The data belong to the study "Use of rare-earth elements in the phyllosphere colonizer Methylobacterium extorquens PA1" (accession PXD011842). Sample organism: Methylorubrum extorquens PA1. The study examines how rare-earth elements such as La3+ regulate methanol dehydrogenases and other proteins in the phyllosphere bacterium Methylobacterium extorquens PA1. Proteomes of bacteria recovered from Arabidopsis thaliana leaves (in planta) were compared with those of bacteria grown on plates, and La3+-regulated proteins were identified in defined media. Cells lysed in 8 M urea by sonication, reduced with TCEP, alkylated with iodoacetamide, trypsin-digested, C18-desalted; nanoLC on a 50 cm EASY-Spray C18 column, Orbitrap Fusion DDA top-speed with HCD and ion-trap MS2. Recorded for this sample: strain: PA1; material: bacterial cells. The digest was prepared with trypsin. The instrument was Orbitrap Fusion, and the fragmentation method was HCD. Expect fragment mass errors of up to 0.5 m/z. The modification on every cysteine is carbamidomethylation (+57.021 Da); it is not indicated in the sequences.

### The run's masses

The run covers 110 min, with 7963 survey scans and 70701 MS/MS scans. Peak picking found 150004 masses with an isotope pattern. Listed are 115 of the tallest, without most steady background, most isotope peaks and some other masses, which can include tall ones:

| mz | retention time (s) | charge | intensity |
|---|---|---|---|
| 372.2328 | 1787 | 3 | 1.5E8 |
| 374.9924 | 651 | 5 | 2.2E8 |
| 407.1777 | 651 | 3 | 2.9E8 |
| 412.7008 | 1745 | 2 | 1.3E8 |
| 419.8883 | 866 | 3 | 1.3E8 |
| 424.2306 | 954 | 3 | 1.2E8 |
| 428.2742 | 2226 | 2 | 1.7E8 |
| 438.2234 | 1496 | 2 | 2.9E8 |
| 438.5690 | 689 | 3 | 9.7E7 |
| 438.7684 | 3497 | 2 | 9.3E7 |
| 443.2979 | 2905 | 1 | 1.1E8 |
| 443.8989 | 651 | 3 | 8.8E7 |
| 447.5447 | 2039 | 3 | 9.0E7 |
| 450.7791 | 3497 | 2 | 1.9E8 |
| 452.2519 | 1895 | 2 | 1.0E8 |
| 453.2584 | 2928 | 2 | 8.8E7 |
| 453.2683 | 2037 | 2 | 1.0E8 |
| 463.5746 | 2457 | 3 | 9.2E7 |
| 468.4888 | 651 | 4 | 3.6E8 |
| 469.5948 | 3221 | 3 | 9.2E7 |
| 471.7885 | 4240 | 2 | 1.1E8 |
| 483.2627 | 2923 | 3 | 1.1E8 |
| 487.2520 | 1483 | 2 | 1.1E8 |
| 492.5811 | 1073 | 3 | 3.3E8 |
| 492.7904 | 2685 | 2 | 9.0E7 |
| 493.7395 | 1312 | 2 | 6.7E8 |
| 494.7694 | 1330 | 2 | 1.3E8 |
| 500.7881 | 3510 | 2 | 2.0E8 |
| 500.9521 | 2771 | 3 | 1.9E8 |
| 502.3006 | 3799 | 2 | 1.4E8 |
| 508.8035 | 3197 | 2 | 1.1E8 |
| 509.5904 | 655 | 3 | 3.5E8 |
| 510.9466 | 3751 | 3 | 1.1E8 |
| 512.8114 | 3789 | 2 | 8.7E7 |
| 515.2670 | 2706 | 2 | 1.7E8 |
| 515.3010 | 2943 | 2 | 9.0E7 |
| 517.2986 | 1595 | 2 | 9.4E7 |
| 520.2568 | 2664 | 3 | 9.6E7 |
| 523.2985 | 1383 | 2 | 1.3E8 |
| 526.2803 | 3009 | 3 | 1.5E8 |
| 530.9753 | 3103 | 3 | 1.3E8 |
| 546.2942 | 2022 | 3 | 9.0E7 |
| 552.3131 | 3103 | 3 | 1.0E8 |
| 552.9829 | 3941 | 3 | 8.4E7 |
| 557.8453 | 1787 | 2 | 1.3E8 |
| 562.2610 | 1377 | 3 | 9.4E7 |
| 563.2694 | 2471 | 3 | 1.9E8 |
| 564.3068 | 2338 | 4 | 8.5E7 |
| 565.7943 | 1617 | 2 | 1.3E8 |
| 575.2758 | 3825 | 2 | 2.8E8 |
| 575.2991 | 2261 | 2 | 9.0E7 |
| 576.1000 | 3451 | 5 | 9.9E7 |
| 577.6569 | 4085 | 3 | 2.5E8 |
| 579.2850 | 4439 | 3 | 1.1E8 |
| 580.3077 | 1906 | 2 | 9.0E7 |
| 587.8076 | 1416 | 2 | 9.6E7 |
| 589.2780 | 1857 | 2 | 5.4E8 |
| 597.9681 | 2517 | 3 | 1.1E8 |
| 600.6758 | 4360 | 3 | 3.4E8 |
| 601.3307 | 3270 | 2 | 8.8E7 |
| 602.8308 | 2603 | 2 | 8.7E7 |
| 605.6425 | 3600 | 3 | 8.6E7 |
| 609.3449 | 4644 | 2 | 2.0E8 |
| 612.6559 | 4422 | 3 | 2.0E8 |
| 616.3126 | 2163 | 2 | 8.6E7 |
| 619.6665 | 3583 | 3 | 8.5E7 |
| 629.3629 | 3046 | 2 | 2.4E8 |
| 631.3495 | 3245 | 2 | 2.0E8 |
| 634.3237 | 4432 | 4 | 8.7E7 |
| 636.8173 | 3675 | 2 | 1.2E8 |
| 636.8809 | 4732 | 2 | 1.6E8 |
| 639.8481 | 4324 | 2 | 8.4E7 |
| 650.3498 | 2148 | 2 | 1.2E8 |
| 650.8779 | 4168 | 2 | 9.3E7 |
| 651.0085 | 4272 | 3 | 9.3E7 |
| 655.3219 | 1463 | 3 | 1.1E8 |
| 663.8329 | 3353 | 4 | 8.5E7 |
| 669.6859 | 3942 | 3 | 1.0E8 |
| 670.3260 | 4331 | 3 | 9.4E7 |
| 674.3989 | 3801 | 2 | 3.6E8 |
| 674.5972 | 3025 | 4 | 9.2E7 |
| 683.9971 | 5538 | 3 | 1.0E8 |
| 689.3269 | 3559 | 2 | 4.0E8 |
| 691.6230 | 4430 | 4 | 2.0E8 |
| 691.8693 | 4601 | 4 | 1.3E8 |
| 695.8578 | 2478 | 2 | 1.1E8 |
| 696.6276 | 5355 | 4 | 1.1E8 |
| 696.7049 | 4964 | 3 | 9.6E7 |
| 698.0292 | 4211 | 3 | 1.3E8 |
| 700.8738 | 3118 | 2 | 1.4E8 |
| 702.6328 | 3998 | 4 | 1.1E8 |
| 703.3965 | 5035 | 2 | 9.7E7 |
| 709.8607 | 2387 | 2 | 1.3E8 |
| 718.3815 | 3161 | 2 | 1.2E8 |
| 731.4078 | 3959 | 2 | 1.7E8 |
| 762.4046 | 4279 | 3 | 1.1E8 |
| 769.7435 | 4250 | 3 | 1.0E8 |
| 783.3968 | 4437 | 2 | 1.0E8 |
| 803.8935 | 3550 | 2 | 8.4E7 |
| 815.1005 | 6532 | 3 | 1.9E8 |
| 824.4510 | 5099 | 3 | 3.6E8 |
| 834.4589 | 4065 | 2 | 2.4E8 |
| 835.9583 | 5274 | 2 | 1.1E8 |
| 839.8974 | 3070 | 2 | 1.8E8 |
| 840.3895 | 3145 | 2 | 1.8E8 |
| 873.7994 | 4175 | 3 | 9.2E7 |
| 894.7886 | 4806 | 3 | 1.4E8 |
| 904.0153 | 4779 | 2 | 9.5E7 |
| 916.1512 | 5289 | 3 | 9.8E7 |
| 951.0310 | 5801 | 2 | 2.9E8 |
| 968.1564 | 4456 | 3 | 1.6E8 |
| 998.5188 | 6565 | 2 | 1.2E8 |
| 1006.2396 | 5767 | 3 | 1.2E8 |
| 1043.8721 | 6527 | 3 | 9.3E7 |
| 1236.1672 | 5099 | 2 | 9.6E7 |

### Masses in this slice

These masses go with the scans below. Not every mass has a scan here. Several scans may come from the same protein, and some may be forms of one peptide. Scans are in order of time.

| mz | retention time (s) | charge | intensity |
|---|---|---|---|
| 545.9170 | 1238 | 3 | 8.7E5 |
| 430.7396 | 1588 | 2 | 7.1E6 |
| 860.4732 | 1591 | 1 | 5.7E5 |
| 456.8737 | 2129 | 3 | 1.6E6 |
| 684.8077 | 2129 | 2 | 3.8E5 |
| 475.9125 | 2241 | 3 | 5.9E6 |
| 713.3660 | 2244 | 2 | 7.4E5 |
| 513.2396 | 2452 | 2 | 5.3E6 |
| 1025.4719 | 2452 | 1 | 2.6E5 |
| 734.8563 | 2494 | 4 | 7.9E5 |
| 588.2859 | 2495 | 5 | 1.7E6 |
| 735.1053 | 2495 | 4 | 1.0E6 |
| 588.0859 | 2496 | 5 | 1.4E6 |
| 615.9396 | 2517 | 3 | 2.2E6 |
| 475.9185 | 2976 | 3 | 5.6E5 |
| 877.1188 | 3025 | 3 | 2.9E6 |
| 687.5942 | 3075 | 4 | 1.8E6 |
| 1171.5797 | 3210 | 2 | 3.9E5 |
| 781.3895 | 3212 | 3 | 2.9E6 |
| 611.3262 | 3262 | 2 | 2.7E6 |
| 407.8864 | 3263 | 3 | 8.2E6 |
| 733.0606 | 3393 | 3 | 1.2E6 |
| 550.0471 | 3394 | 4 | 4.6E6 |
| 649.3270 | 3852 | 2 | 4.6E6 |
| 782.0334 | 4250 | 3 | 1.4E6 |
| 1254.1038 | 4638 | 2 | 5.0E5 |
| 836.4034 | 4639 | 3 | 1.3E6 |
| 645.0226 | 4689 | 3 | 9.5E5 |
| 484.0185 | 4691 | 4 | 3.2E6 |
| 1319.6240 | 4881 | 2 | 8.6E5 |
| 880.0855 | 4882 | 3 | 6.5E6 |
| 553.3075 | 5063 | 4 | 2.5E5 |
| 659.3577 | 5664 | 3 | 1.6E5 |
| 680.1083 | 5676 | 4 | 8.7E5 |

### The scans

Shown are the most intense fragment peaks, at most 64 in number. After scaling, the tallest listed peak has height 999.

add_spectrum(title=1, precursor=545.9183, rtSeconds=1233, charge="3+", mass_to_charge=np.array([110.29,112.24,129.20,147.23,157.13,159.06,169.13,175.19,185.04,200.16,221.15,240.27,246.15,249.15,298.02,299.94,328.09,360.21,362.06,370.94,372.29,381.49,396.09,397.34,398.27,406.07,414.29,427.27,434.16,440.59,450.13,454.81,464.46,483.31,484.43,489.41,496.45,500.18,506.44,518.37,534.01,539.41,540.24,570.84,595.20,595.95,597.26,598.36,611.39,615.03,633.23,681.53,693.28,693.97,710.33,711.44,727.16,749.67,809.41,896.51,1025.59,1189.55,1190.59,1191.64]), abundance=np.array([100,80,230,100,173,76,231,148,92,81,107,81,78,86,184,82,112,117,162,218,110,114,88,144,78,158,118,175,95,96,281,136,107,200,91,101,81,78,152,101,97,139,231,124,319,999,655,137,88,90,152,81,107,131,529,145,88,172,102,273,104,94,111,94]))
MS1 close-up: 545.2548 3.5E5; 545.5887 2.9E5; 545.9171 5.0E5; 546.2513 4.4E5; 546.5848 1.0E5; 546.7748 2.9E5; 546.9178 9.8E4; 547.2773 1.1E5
Best hit: HCGQKESVIFCDR
Confidence: 0.99
Source protein: DNA-directed RNA polymerase subunit beta' (rpoC, A9W8N9, Methylorubrum extorquens)
Fragment annotation: y1 175.19; y3 450.13; y4 597.26; y5 710.33; y6 809.41; y7 896.51; y8 1025.59; y12^3 500.18; b2 298.02; b4 483.31; b5 611.39; b6^2 370.94; b7^2 414.29; y1-H2O 157.13; y5-NH3 693.28; b8-H2O^2 454.81; precursor-H2O^3 540.24; y4 isotope 598.36; y5 isotope 711.44

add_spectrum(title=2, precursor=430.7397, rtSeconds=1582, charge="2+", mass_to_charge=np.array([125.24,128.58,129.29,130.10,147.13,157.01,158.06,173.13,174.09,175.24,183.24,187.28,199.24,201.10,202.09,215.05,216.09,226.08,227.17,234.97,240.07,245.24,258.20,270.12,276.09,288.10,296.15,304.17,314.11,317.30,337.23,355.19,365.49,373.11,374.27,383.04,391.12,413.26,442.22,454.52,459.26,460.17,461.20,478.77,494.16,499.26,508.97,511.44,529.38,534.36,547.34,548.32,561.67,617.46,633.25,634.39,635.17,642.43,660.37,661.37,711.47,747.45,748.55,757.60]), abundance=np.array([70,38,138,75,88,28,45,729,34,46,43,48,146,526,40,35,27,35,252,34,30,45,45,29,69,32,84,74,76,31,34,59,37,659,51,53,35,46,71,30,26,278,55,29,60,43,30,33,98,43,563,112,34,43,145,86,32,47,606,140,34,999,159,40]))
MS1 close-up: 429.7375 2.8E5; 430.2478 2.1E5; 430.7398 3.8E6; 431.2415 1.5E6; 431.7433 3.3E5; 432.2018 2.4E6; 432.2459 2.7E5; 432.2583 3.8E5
Best hit: ISISSPEK
Confidence: 0.99
Source protein: DNA-directed RNA polymerase subunit beta' (rpoC, A9W8N9, Methylorubrum extorquens)
Fragment annotation: y1 147.13; y2 276.09; y3 373.11; y4 460.17; y5 547.34; y6 660.37; y7 747.45; b2 201.10; b3 314.11; y2-H2O 258.20; y3-H2O 355.19; y4-H2O 442.22; y5-H2O 529.38; b2-H2O 183.24; b3-H2O 296.15; a2 173.13; y4 isotope 461.20; y5 isotope 548.32; y6 isotope 661.37; y7 isotope 748.55

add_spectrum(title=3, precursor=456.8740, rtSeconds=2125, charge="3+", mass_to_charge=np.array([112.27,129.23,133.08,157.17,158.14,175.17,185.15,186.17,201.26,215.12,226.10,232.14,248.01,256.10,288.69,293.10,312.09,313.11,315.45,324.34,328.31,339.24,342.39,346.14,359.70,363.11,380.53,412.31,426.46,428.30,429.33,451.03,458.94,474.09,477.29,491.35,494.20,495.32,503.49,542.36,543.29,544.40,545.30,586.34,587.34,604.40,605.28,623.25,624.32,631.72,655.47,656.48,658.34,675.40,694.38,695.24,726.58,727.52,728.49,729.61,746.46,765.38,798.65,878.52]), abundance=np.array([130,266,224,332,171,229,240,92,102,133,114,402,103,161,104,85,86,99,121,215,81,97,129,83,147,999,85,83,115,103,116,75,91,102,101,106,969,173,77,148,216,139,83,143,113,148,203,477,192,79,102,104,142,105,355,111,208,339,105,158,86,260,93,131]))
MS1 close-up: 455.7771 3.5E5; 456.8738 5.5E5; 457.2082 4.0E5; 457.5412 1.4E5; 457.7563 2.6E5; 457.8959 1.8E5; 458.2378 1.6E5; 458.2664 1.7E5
Best hit: CSDKLAAEMMGR
Confidence: 0.99
Source protein: DNA-directed RNA polymerase subunit beta' (rpoC, A9W8N9, Methylorubrum extorquens)
Fragment annotation: y1 175.17; y2 232.14; y4 494.20; y5 623.25; y6 694.38; y7 765.38; y8 878.52; b2 248.01; b6 675.40; y1-H2O 157.17; y2-NH3 215.12; y3-NH3 346.14; b8-H2O^2 429.33; a1 133.08; b3 or y3 363.11; y5-H2O or y11^2 605.28; precursor-H2O^3 451.03; y4 isotope 495.32; y5 isotope 624.32; y6 isotope 695.24

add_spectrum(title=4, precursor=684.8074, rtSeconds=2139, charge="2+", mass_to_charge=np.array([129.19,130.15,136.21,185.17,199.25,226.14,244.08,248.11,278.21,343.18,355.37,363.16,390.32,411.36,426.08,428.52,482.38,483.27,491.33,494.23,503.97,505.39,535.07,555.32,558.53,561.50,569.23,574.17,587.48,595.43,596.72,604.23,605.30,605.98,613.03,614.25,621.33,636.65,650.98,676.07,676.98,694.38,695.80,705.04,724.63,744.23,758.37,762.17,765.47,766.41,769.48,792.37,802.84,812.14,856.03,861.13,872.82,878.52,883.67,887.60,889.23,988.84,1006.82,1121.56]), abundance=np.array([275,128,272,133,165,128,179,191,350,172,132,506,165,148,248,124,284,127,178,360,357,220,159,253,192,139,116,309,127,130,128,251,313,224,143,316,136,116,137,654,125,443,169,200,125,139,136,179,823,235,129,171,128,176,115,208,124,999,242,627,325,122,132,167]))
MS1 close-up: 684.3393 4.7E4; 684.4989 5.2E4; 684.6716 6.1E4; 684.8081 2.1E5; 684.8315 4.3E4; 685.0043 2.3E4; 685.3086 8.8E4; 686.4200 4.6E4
The same neutral mass as scan 3, at another charge and at about the same time. Shared peaks include that scan's b2, y4, y6, y7 and y8.
Best hit: CSDKLAAEMMGR
Confidence: 0.99
Source protein: DNA-directed RNA polymerase subunit beta' (rpoC, A9W8N9, Methylorubrum extorquens)
Fragment annotation: y4 494.23; y6 694.38; y7 765.47; y8 878.52; y10 1121.56; y10^2 561.50; b2 248.11; b4 491.33; b5 604.23; b3 or y3 363.16; y9^2 or b9^2 503.97; precursor-H2O^2 676.07; y7 isotope 766.41

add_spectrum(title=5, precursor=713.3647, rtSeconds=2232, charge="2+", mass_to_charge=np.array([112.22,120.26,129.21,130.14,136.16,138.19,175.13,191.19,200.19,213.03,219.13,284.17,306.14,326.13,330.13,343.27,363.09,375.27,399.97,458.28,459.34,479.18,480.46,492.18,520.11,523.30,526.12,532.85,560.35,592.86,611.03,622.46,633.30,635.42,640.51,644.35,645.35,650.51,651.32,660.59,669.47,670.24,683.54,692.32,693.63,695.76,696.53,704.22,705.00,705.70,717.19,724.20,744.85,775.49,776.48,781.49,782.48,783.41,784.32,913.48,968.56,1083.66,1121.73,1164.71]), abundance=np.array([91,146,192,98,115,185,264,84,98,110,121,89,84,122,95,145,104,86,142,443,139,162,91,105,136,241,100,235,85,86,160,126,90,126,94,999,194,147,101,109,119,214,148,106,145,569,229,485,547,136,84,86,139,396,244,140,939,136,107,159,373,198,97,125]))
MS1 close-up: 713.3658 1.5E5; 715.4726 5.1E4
Best hit: WRGLGPDGEPVSR
Confidence: 0.99
Source protein: DNA-directed RNA polymerase subunit beta' (rpoC, A9W8N9, Methylorubrum extorquens)
Fragment annotation: y1 175.13; y4 458.28; y6 644.35; y9 913.48; y11 1083.66; b2 343.27; b7 782.48; b9 968.56; b11 1164.71; b2-NH3 326.13; precursor-H2O^2 704.22; y4 isotope 459.34; y6 isotope 645.35; b7 isotope 783.41

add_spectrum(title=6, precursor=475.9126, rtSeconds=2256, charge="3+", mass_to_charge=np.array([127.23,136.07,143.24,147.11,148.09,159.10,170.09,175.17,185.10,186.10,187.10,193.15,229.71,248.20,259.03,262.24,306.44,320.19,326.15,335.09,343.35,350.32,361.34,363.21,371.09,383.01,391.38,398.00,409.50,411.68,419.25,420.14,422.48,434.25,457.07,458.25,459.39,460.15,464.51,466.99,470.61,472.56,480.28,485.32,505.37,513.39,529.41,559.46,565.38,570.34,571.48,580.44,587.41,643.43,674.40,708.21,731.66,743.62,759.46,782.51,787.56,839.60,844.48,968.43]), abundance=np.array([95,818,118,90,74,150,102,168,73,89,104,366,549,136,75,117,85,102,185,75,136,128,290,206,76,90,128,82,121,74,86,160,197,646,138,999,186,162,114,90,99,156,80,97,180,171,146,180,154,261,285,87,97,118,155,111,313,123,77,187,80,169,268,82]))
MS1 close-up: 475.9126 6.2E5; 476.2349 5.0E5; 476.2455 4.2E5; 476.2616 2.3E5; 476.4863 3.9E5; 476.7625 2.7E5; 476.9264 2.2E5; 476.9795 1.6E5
Same neutral mass as scan 5, in a different charge state and at about the same time. The peaks in common include that scan's b7, y1 and y4.
Best hit: WRGLGPDGEPVSR
Confidence: 0.99
Source protein: DNA-directed RNA polymerase subunit beta' (rpoC, A9W8N9, Methylorubrum extorquens)
Fragment annotation: y1 175.17; y2 262.24; y3 361.34; y4 458.25; y4^2 229.71; y5 587.41; y7 759.46; b4 513.39; b7 782.51; b2 or y3-H2O 343.35; b5 or y5-NH3 570.34; y4 isotope 459.39

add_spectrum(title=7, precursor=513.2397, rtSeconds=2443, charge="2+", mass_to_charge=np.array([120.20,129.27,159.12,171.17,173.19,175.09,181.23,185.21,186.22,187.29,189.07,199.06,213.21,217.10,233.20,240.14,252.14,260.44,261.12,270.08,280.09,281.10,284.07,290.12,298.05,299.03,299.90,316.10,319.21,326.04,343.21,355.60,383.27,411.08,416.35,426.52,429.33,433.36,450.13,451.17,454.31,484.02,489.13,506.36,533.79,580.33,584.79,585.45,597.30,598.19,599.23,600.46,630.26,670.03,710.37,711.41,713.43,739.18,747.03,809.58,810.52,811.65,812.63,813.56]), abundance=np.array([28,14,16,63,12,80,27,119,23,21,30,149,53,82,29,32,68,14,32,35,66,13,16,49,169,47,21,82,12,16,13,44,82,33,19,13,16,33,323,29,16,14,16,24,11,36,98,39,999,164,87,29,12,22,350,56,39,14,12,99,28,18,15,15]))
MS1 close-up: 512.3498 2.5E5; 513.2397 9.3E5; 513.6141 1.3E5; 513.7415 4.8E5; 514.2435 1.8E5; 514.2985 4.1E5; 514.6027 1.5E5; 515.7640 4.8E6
Relative to scan 1, this peptide measures about 610.27 Da lighter. Recurring here: that scan's y1, y3, y4, y5 and y6.
Best hit: ESVIFCDR
Confidence: 0.99
Source protein: DNA-directed RNA polymerase subunit beta' (rpoC, A9W8N9, Methylorubrum extorquens)
Fragment annotation: y1 175.09; y2 290.12; y3 450.13; y4 597.30; y5 710.37; y6 809.58; b2 217.10; b3 316.10; b2-H2O 199.06; b3-H2O 298.05; a2 189.07; imm. F 120.20; y3 isotope 451.17; y4 isotope 598.19; y5 isotope 711.41; y6 isotope 810.52

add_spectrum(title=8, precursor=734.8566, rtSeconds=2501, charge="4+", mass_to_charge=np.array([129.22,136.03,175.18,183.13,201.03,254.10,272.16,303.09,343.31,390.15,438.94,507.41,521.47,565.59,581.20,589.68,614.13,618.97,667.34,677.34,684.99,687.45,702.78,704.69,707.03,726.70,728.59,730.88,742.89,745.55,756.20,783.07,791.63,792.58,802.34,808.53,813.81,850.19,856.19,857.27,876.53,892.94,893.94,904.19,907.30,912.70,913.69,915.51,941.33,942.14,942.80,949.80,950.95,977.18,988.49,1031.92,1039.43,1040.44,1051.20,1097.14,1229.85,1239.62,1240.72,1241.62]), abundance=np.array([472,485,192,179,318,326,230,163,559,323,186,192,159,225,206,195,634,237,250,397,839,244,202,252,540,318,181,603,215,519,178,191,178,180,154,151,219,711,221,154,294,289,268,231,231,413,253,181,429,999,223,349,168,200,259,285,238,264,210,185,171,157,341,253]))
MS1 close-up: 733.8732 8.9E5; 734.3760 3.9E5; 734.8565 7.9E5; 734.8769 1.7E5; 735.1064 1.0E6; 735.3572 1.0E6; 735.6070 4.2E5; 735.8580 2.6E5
Best hit: ISAVQKDENGADKQVNSIYMMSHSGAR
Confidence: 0.99
Source protein: DNA-directed RNA polymerase subunit beta' (rpoC, A9W8N9, Methylorubrum extorquens)
Fragment annotation: y1 175.18; y3 303.09; y4 390.15; y6 614.13; y7 745.55; y8 876.53; y8^2 438.94; y9 1039.43; y11 1239.62; y12^2 677.34; y13^2 726.70; y16^2 912.70; y23^3 856.19; y26^3 942.14; b2 201.03; b3 272.16; b14^2 742.89; b15^2 792.58; b17^2 892.94; b18^2 949.80; b2-H2O 183.13; b3-H2O 254.10; imm. Y 136.03

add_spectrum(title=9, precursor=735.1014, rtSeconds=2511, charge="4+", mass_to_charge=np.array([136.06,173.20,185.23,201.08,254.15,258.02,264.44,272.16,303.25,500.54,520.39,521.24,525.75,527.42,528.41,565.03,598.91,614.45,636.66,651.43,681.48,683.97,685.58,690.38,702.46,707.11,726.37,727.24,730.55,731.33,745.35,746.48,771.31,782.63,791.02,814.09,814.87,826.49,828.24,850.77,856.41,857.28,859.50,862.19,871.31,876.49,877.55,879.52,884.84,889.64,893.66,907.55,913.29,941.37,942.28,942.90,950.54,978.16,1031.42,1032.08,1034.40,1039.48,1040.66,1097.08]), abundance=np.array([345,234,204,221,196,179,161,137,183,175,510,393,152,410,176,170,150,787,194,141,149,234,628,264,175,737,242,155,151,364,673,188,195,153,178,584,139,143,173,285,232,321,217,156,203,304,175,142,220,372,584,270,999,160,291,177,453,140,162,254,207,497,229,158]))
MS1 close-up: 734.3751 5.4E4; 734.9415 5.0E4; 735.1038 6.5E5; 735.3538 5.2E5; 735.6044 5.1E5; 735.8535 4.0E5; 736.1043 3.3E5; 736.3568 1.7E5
Relative to scan 8, the neutral mass is about 0.98 Da heavier. Shared peaks include that scan's b2, b3, y3, y6, y7, y8 and y9.
Best hit: ISAVQKDEN[+0.9840]GADKQVNSIYMMSHSGAR
Confidence: 0.70
Alternative assignments: ISAVQKDENGADKQVN[+0.9840]SIYMMSHSGAR 0.20; ISAVQKDENGADKQ[+0.9840]VNSIYMMSHSGAR 0.05
The fragments leave the site open.
Source protein: DNA-directed RNA polymerase subunit beta' (rpoC, A9W8N9, Methylorubrum extorquens)
Fragment annotation (top candidate): y3 303.25; y5 527.42; y5^2 264.44; y6 614.45; y7 745.35; y8 876.49; y9 1039.48; y9^2 520.39; y14^2 791.02; y19^2 1034.40; y21^3 771.31; y22^3 814.09; y24^3 889.64; b2 201.08; b3 272.16; b17^2 893.66; b20^2 1097.08; y8-NH3 859.50; b3-H2O 254.15; a2 173.20; imm. Y 136.06; y5 isotope 528.41; y7 isotope 746.48; y8 isotope 877.55; y9 isotope 1040.66

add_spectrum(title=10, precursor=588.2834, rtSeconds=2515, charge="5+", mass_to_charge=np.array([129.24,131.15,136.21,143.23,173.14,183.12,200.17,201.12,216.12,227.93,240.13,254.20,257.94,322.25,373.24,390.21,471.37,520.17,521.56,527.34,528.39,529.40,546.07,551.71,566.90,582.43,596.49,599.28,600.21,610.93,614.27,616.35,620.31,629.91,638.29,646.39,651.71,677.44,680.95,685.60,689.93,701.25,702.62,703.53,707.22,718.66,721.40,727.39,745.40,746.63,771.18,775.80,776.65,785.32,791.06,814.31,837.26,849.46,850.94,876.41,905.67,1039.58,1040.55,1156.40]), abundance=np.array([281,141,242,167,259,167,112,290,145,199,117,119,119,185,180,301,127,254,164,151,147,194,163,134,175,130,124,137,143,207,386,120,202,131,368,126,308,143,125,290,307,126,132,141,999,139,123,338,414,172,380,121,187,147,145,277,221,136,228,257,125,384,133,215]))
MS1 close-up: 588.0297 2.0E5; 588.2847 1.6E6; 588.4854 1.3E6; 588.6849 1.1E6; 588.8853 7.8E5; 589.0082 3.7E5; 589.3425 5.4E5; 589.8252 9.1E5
Relative to scan 8, the neutral mass is about 0.98 Da heavier. The peaks in common include scan 8's b2, y4, y6, y7, y8, y9 and y12^2.
Best hit: ISAVQKDEN[+0.9840]GADKQVNSIYMMSHSGAR
Confidence: 0.60
Alternative assignments: ISAVQKDENGADKQVN[+0.9840]SIYMMSHSGAR 0.25
The fragments leave the site open.
Source protein: DNA-directed RNA polymerase subunit beta' (rpoC, A9W8N9, Methylorubrum extorquens)
Fragment annotation (top candidate): y4 390.21; y5 527.34; y6 614.27; y7 745.40; y8 876.41; y9 1039.58; y11^2 620.31; y12^2 677.44; y14^2 791.06; y18^3 651.71; y19^3 689.93; y21^3 771.18; b2 201.12; b2-H2O 183.12; b3-H2O 254.20; a2 173.14; y4-NH3 or y7^2 373.24; imm. Y 136.21; y9 isotope 1040.55

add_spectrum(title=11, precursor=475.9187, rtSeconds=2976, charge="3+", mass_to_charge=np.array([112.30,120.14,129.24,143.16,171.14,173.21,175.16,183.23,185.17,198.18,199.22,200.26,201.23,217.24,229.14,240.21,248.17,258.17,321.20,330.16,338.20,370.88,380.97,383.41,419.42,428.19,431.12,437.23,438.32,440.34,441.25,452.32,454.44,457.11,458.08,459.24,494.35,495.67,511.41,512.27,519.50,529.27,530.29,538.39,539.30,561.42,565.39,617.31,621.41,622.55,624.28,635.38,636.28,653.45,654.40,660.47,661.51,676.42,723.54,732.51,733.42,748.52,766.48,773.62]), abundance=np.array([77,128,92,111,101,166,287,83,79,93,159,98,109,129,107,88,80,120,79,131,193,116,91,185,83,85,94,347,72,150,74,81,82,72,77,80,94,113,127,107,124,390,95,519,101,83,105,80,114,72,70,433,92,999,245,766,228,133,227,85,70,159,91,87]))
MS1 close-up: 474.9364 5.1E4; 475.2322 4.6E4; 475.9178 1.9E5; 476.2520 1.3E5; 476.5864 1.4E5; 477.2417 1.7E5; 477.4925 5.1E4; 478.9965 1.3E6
Best hit: KEISAMIDTVYR
Confidence: 0.99
Source protein: DNA-directed RNA polymerase subunit beta' (rpoC, A9W8N9, Methylorubrum extorquens)
Fragment annotation: y1 175.16; y2 338.20; y3 437.23; y4 538.39; y5 653.45; y6 766.48; b2 258.17; b4 458.08; b5 529.27; b6 660.47; y2-NH3 321.20; y5-H2O 635.38; b2-H2O 240.21; b11-H2O^2 617.31; b4-H2O or y7-H2O^2 440.34; y3 isotope 438.32; b5 isotope 530.29; y4 isotope 539.30; y5-H2O isotope 636.28; y5 isotope 654.40; b6 isotope 661.51

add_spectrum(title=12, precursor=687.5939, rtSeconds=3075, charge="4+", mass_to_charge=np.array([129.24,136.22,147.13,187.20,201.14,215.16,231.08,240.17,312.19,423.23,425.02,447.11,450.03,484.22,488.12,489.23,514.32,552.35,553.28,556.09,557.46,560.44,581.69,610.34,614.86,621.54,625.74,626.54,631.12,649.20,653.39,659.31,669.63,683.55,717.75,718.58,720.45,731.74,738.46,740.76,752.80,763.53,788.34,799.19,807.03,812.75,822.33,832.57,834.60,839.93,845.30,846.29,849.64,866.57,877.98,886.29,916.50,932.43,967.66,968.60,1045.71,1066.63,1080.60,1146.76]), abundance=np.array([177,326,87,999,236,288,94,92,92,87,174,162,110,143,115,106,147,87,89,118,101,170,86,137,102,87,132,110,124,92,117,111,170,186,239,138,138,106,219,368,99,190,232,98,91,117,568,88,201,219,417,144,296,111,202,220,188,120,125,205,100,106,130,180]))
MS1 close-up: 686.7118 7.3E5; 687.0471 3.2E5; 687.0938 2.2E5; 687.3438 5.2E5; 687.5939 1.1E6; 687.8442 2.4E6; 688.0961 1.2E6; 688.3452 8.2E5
Best hit: TLVKDYEQQYNDGLITQGEKYNK
Confidence: 0.99
Source protein: DNA-directed RNA polymerase subunit beta' (rpoC, A9W8N9, Methylorubrum extorquens)
Fragment annotation: y1 147.13; y4 552.35; y6 738.46; y7 866.57; y8 967.66; y9 1080.60; y13^2 740.76; y14^2 822.33; y15^2 886.29; y21^3 845.30; b2 215.16; b5 557.46; b6 720.45; b7 849.64; b14^2 834.60; y1-H2O 129.24; b7-NH3 832.57; a2 187.20; imm. Y 136.22

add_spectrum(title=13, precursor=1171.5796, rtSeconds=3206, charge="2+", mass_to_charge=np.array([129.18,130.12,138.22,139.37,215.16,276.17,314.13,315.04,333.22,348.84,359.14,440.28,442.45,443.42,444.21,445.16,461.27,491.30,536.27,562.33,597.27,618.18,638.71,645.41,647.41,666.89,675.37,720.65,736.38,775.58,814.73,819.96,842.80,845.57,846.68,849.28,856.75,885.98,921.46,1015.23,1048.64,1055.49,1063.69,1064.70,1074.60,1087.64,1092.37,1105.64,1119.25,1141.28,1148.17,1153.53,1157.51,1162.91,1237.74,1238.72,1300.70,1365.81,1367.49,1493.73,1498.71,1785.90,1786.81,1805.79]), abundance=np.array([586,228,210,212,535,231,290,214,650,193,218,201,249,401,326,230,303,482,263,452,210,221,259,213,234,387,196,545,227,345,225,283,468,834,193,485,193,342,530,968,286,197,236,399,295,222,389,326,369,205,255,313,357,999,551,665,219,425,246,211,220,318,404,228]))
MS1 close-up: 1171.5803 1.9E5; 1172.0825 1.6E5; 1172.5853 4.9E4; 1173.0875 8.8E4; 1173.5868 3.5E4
Compared with scan 12, this peptide measures about 405.20 Da lighter. Recurring here: scan 12's b2, b6 and b7. Moved by the same mass: scan 12's y6 to 333.22 (y3 here), y7 to 461.27 (y4 here), y8 to 562.33 (y5 here), y9 to 675.37 (y6 here).
Best hit: TLVKDYEQQYNDGLITQGEK
Confidence: 0.99
Source protein: DNA-directed RNA polymerase subunit beta' (rpoC, A9W8N9, Methylorubrum extorquens)
Fragment annotation: y2 276.17; y3 333.22; y4 461.27; y5 562.33; y6 675.37; y8 845.57; y10 1074.60; y11 1237.74; y12 1365.81; y13 1493.73; y15 1785.90; y17^2 1015.23; y18^2 1064.70; b2 215.16; b3 314.13; b4 442.45; b6 720.65; b7 849.28; b9 1105.64; y1-H2O 129.18; b9-H2O 1087.64; precursor-H2O^2 1162.91; y8 isotope 846.68; y15 isotope 1786.81

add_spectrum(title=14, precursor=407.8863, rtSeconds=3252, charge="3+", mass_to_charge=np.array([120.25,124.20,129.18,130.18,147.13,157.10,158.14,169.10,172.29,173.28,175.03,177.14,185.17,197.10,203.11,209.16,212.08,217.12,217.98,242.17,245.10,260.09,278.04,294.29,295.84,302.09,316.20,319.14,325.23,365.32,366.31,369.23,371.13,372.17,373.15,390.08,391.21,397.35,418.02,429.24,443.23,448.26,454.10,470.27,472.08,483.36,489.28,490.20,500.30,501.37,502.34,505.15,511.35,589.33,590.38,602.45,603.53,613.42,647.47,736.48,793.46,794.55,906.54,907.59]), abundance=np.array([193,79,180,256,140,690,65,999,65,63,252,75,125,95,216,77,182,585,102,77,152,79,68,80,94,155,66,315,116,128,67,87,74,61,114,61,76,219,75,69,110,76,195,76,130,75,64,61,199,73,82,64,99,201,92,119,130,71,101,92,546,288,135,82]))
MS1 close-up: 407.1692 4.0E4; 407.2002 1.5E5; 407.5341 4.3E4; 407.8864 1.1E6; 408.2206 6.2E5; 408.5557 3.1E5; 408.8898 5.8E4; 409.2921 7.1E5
Best hit: IMALGFSHAFK
Confidence: 0.99
Source protein: DNA-directed RNA polymerase subunit beta' (rpoC, A9W8N9, Methylorubrum extorquens)
Fragment annotation: y1 147.13; y2 294.29; y3 365.32; y4 502.34; y5 589.33; y6 736.48; y7 793.46; y7^2 397.35; y8 906.54; y8^2 454.10; y9^2 489.28; b2 245.10; b3 316.20; y1-H2O 129.18; a2 217.12; imm. F 120.25; y5 isotope 590.38; y7 isotope 794.55; y8 isotope 907.59

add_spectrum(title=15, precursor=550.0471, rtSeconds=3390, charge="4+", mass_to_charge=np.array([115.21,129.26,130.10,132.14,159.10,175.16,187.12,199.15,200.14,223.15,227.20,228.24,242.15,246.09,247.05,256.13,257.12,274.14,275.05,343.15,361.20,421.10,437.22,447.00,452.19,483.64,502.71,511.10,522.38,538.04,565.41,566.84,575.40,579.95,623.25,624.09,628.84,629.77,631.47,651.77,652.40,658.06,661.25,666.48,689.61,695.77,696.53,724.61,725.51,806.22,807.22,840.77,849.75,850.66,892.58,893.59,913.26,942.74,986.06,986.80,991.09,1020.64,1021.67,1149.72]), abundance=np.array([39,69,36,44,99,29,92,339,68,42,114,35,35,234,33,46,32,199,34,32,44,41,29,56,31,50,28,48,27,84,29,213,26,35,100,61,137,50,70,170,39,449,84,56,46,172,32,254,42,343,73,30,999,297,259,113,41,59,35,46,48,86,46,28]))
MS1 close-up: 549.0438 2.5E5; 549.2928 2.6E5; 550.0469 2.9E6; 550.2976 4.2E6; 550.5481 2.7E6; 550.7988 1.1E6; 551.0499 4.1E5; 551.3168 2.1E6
Best hit: ILSWSYGEIKKPETINYR
Confidence: 0.99
Source protein: DNA-directed RNA polymerase subunit beta' (rpoC, A9W8N9, Methylorubrum extorquens)
Fragment annotation: y1 175.16; y3 452.19; y4 565.41; y5 666.48; y7 892.58; y8 1020.64; y10^2 631.47; y12^2 724.61; y13^2 806.22; y13^3 538.04; y14^2 849.75; y14^3 566.84; y15^2 942.74; y15^3 628.84; y16^2 986.06; y16^3 658.06; b2 227.20; a2 199.15; y17^3 or y11^2 695.77; imm. W 159.10; y7 isotope 893.59; y8 isotope 1021.67

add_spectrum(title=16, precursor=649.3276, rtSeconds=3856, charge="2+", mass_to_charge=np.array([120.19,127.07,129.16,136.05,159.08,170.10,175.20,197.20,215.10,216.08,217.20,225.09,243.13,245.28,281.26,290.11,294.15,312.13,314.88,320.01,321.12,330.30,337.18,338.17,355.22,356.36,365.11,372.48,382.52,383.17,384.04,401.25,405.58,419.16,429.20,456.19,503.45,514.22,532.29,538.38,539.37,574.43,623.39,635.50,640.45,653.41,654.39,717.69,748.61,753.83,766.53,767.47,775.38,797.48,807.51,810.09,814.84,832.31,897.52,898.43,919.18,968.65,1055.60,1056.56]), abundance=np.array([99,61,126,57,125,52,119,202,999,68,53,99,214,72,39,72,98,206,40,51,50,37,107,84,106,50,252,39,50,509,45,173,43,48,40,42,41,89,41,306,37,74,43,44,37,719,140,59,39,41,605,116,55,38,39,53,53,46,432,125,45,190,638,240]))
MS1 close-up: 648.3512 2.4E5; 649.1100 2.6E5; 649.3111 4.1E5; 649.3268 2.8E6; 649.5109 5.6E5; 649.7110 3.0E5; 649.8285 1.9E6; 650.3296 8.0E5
Relative to scan 11, the neutral mass is about 128.09 Da lighter. Recurring here: scan 11's y1, y4, y5 and y6. Shifted by that mass: scan 11's b4 to 330.30 (b3 here), b5 to 401.25 (b4 here), b6 to 532.29 (b5 here).
Best hit: EISAMIDTVYR
Confidence: 0.99
Source protein: DNA-directed RNA polymerase subunit beta' (rpoC, A9W8N9, Methylorubrum extorquens)
Fragment annotation: y1 175.20; y4 538.38; y5 653.41; y6 766.53; y7 897.52; y8 968.65; y9 1055.60; b2 243.13; b3 330.30; b4 401.25; b5 532.29; b2-H2O 225.09; b3-H2O 312.13; b4-H2O 383.17; b5-H2O 514.22; a2 215.10; precursor-H2O^2 640.45; imm. Y 136.05; b4-H2O isotope 384.04; y4 isotope 539.37; y5 isotope 654.39; y6 isotope 767.47; y7 isotope 898.43; y9 isotope 1056.56

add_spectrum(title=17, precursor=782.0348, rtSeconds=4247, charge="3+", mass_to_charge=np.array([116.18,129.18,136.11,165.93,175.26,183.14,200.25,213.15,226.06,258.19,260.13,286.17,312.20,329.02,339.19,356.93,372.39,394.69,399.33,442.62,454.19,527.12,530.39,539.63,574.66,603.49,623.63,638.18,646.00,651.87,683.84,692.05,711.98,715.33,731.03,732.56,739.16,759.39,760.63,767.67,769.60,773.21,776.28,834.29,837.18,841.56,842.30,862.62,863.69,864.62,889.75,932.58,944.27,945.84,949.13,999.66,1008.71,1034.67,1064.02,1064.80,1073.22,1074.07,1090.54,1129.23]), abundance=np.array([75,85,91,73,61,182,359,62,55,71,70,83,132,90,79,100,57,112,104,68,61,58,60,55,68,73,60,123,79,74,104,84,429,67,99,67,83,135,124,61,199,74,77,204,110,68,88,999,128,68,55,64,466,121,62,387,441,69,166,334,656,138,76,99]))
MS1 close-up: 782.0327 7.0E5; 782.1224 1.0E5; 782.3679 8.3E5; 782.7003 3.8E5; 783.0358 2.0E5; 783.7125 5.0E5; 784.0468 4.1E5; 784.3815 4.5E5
Best hit: AQEEYGEDSFTAMIGAEAIRR
Confidence: 0.99
Source protein: DNA-directed RNA polymerase subunit beta' (rpoC, A9W8N9, Methylorubrum extorquens)
Fragment annotation: y1 175.26; y4^2 258.19; y6 715.33; y13^2 711.98; y14^2 769.60; y15^2 834.29; y16^2 862.62; y17^2 944.27; y18^2 1008.71; y19^2 1073.22; b2 200.25; b3 329.02; y19-H2O^2 1064.02; b2-NH3 183.14; b3-NH3 312.20; y18-H2O^2 or y9-NH3 999.66; precursor-H2O^3 776.28; imm. Y 136.11

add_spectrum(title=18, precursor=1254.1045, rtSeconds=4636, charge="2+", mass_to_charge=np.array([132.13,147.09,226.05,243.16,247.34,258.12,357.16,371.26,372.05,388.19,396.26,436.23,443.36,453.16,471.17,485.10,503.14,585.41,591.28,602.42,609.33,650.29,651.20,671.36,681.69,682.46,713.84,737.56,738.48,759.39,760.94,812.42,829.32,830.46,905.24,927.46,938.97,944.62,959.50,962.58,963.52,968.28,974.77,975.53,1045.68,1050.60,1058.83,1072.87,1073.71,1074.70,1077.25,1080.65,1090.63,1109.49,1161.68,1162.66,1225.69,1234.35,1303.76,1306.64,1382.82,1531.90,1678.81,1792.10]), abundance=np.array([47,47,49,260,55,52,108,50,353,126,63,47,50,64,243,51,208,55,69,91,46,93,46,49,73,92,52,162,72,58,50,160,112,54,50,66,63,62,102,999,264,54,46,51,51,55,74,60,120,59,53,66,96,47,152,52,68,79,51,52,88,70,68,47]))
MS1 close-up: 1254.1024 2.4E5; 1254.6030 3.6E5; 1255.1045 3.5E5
Best hit: NQEVMNLFNQQAQPQSFDQIK
Confidence: 0.99
Source protein: DNA-directed RNA polymerase subunit beta' (rpoC, A9W8N9, Methylorubrum extorquens)
Fragment annotation: y1 147.09; y3 388.19; y4 503.14; y5 650.29; y6 737.56; y8 962.58; y10 1161.68; y13 1531.90; y14 1678.81; y15 1792.10; b2 243.16; b3 372.05; b4 471.17; b5 602.42; b7 829.32; y3-NH3 371.26; b2-NH3 226.05; b4-H2O 453.16; b5-NH3 585.41; b7-NH3 812.42; b8-NH3 959.50; a4 443.36; b9-NH3 or y9-NH3 1073.71; y9 or b9 1090.63; y5 isotope 651.20; y6 isotope 738.48; b7 isotope 830.46; y8 isotope 963.52; y10 isotope 1162.66

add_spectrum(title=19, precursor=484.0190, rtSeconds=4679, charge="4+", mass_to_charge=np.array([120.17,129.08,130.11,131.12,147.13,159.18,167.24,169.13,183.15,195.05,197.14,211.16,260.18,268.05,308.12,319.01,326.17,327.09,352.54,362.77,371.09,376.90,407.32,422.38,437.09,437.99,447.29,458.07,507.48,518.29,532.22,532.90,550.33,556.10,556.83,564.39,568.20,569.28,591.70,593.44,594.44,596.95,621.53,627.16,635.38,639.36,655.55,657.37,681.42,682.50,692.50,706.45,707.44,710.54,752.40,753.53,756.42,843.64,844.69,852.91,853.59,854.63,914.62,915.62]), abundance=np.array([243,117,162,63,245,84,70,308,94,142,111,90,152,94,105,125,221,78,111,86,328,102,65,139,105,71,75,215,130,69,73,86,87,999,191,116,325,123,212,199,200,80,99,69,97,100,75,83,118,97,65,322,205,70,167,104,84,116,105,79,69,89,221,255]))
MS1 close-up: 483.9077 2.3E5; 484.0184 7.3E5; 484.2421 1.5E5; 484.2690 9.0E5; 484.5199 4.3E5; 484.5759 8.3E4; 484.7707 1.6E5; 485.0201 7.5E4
Best hit: MGHIELAAPVAHIWFLK
Confidence: 0.99
Source protein: DNA-directed RNA polymerase subunit beta' (rpoC, A9W8N9, Methylorubrum extorquens)
Fragment annotation: y1 147.13; y2 260.18; y3 407.32; y4 593.44; y5 706.45; y6 843.64; y6^2 422.38; y7 914.62; y8^2 507.48; y9^2 556.10; y9^3 371.09; y10^2 591.70; y11^2 627.16; b3 326.17; b5 568.20; b6 681.42; b7 752.40; b7^2 376.90; y1-NH3 130.11; b3-H2O 308.12; imm. F 120.17; imm. W 159.18; b5 isotope 569.28; b7 isotope 753.53

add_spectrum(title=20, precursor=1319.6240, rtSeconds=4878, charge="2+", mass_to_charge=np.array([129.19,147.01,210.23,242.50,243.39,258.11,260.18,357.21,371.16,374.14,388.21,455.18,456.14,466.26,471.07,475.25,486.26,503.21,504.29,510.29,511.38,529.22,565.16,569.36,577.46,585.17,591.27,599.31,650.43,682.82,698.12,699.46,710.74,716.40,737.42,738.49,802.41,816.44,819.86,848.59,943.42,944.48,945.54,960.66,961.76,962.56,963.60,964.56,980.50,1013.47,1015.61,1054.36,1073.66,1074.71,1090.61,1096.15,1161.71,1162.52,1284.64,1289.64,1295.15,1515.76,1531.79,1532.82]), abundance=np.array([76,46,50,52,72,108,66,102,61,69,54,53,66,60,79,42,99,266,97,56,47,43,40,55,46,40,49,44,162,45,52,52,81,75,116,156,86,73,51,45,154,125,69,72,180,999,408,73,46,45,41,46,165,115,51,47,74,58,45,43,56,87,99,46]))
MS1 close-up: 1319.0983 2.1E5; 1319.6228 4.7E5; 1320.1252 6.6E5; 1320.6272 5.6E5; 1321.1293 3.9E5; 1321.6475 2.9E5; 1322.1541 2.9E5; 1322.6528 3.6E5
Relative to scan 18, the neutral mass is about 131.04 Da heavier. Recurring here: scan 18's y1, y3, y5, y6, y8, y10 and y13. Moved by the same mass: scan 18's b2 to 374.14 (b3 here), b3 to 503.21 (b4 here).
Best hit: MNQEVMNLFNQQAQPQSFDQIK
Confidence: 0.99
Source protein: DNA-directed RNA polymerase subunit beta' (rpoC, A9W8N9, Methylorubrum extorquens)
Fragment annotation: y1 147.01; y2 260.18; y3 388.21; y5 650.43; y6 737.42; y8 962.56; y9 1090.61; y10 1161.71; y11 1289.64; y13 1531.79; b3 374.14; b4 503.21; y1-H2O 129.19; y9-NH3 1073.66; b3-NH3 357.21; b5-NH3 585.17; b6-NH3 716.40; b8-NH3 943.42; a4 475.25; b4-NH3 or y4-NH3 486.26; b4 isotope 504.29; y8 isotope 963.60; y9-NH3 isotope 1074.71; y10 isotope 1162.52; y13 isotope 1532.82

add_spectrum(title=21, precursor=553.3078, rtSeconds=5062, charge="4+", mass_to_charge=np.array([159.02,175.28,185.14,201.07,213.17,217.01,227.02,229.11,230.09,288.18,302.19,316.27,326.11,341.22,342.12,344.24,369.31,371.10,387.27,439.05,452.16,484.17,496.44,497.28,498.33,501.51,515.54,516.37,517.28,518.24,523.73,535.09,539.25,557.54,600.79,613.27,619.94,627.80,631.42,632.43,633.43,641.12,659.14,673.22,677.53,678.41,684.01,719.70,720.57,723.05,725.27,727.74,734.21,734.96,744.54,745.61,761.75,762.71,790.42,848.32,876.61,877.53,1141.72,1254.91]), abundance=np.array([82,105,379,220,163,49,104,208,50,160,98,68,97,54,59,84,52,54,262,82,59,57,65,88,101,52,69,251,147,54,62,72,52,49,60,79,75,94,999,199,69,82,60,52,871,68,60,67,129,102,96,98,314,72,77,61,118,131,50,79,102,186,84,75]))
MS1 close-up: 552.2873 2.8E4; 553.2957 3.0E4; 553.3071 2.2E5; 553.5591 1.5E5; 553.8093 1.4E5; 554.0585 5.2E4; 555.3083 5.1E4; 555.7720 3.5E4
Best hit: LVEKEKPEVWDILDEVIR
Confidence: 0.99
Source protein: DNA-directed RNA polymerase subunit beta' (rpoC, A9W8N9, Methylorubrum extorquens)
Fragment annotation: y1 175.28; y2 288.18; y3 387.27; y4 516.37; y5 631.42; y5^2 316.27; y6 744.54; b2 213.17; b3 342.12; b10^2 619.94; b11^2 677.53; b12^2 734.21; b13^2 790.42; y3-H2O 369.31; y4-H2O 498.33; a2 185.14; imm. W 159.02; y5 isotope 632.43

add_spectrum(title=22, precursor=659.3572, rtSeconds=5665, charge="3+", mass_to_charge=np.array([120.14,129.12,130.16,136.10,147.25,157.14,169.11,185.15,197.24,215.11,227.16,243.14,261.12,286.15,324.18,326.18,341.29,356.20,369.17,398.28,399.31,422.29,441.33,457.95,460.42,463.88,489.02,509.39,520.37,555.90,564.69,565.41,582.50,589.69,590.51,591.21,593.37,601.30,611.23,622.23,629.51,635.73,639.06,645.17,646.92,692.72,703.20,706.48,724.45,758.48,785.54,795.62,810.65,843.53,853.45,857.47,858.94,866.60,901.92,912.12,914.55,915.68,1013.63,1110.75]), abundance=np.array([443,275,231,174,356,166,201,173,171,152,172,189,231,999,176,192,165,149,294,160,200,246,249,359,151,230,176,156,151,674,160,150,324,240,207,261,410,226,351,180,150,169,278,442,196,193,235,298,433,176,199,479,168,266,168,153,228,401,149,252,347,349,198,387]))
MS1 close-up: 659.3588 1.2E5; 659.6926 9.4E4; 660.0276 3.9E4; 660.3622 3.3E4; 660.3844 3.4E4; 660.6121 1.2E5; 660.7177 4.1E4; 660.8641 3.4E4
Against scan 19, this peptide measures about 43.00 Da heavier. The peaks in common include scan 19's y1, y4, y5, y6, y6^2, y7 and y9^2. Shifted by that mass, divided by the ion's charge: that scan's b3 to 369.17, b5 to 611.23, b6 to 724.45, b7^2 to 398.28.
Best hit: [+43.0058]-MGHIELAAPVAHIWFLK
Confidence: 0.70
Source protein: DNA-directed RNA polymerase subunit beta' (rpoC, A9W8N9, Methylorubrum extorquens), if the peptide is right
Fragment annotation: y1 147.25; y4 593.37; y5 706.48; y6 843.53; y6^2 422.29; y7 914.55; y7^2 457.95; y8 1013.63; y9 1110.75; y9^2 555.90; y15^3 582.50; y16^2 901.92; b3 369.17; b3^2 185.15; b5 611.23; b6 724.45; b7^2 398.28; b8 866.60; b12^2 635.73; b13^2 692.72; b14^2 785.54; b15^2 858.94; b16^2 915.68; y1-H2O 129.12; y2-NH3 243.14; a3 341.29; b7 or y14-H2O^2 795.62; imm. F 120.14

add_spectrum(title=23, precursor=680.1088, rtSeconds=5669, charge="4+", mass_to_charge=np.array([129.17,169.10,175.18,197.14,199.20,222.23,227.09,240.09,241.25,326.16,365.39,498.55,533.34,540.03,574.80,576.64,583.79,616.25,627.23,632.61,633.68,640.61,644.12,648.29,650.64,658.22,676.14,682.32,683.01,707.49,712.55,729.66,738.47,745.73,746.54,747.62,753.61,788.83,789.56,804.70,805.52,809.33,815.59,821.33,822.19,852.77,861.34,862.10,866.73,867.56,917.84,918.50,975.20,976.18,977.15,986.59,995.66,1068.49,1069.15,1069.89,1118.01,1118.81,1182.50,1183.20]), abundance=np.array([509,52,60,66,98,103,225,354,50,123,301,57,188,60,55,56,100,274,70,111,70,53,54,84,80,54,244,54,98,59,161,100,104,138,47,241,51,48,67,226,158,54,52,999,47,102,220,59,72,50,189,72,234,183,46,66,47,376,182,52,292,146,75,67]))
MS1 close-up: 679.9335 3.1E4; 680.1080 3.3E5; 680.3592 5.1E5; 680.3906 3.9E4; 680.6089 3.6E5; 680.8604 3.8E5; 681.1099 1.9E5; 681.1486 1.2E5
Best hit: EKPEVWDILDEVIREHPVMLNR
Confidence: 0.99
Source protein: DNA-directed RNA polymerase subunit beta' (rpoC, A9W8N9, Methylorubrum extorquens)
Fragment annotation: y1 175.18; y4 533.34; y6^2 365.39; y8 995.66; y11^2 682.32; y13^2 804.70; y14^2 861.34; y16^2 975.20; y17^2 1068.49; y18^2 1118.01; y18^3 745.73; b2-H2O 240.09; y17^3 or y6-NH3 712.55; y15^2 or b15-H2O^2 917.84

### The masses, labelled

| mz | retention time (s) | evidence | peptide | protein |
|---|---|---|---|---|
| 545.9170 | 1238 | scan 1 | HCGQKESVIFCDR | rpoC |
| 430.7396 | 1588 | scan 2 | ISISSPEK | rpoC |
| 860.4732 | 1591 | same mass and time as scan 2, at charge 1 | ISISSPEK | rpoC |
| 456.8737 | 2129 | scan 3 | CSDKLAAEMMGR | rpoC |
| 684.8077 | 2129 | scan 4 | CSDKLAAEMMGR | rpoC |
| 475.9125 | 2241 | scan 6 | WRGLGPDGEPVSR | rpoC |
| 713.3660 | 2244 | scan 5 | WRGLGPDGEPVSR | rpoC |
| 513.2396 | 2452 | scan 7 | ESVIFCDR | rpoC |
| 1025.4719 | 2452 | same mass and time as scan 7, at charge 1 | ESVIFCDR | rpoC |
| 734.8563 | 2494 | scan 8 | ISAVQKDENGADKQVNSIYMMSHSGAR | rpoC |
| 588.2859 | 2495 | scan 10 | ISAVQKDEN[+0.9840]GADKQVNSIYMMSHSGAR (site uncertain) | rpoC |
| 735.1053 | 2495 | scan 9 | ISAVQKDEN[+0.9840]GADKQVNSIYMMSHSGAR (site uncertain) | rpoC |
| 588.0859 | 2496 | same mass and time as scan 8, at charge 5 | ISAVQKDENGADKQVNSIYMMSHSGAR | rpoC |
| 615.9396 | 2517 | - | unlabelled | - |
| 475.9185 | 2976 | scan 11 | KEISAMIDTVYR | rpoC |
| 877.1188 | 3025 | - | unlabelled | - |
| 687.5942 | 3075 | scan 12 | TLVKDYEQQYNDGLITQGEKYNK | rpoC |
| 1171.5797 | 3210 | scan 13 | TLVKDYEQQYNDGLITQGEK | rpoC |
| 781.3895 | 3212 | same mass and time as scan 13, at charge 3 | TLVKDYEQQYNDGLITQGEK | rpoC |
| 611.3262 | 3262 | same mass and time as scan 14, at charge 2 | IMALGFSHAFK | rpoC |
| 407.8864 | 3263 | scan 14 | IMALGFSHAFK | rpoC |
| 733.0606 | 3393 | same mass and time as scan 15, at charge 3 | ILSWSYGEIKKPETINYR | rpoC |
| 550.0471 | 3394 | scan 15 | ILSWSYGEIKKPETINYR | rpoC |
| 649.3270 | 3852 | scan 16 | EISAMIDTVYR | rpoC |
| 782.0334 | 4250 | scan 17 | AQEEYGEDSFTAMIGAEAIRR | rpoC |
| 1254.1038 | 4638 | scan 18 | NQEVMNLFNQQAQPQSFDQIK | rpoC |
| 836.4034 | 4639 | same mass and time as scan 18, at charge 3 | NQEVMNLFNQQAQPQSFDQIK | rpoC |
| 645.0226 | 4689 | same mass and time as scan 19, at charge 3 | MGHIELAAPVAHIWFLK | rpoC |
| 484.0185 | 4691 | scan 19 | MGHIELAAPVAHIWFLK | rpoC |
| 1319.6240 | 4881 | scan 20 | MNQEVMNLFNQQAQPQSFDQIK | rpoC |
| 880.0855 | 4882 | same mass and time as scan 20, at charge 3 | MNQEVMNLFNQQAQPQSFDQIK | rpoC |
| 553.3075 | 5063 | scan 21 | LVEKEKPEVWDILDEVIR | rpoC |
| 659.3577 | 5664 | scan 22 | [+43.0058]-MGHIELAAPVAHIWFLK (uncertain) | rpoC, if the peptide is right |
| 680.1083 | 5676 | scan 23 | EKPEVWDILDEVIREHPVMLNR | rpoC |

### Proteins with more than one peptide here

- Scans 1, 2, 3, 4, 5, 6, 7, 8, 9, 10, 11, 12, 13, 14, 15, 16, 17, 18, 19, 20, 21 and 23: 18 peptides of DNA-directed RNA polymerase subunit beta' (rpoC, A9W8N9, Methylorubrum extorquens). These scans cover residues 1-48, 103-119, 169-189, 402-427, 564-576, 609-644, 669-691 and 699-737 of its 1405 residues. Scan 22 may belong here too.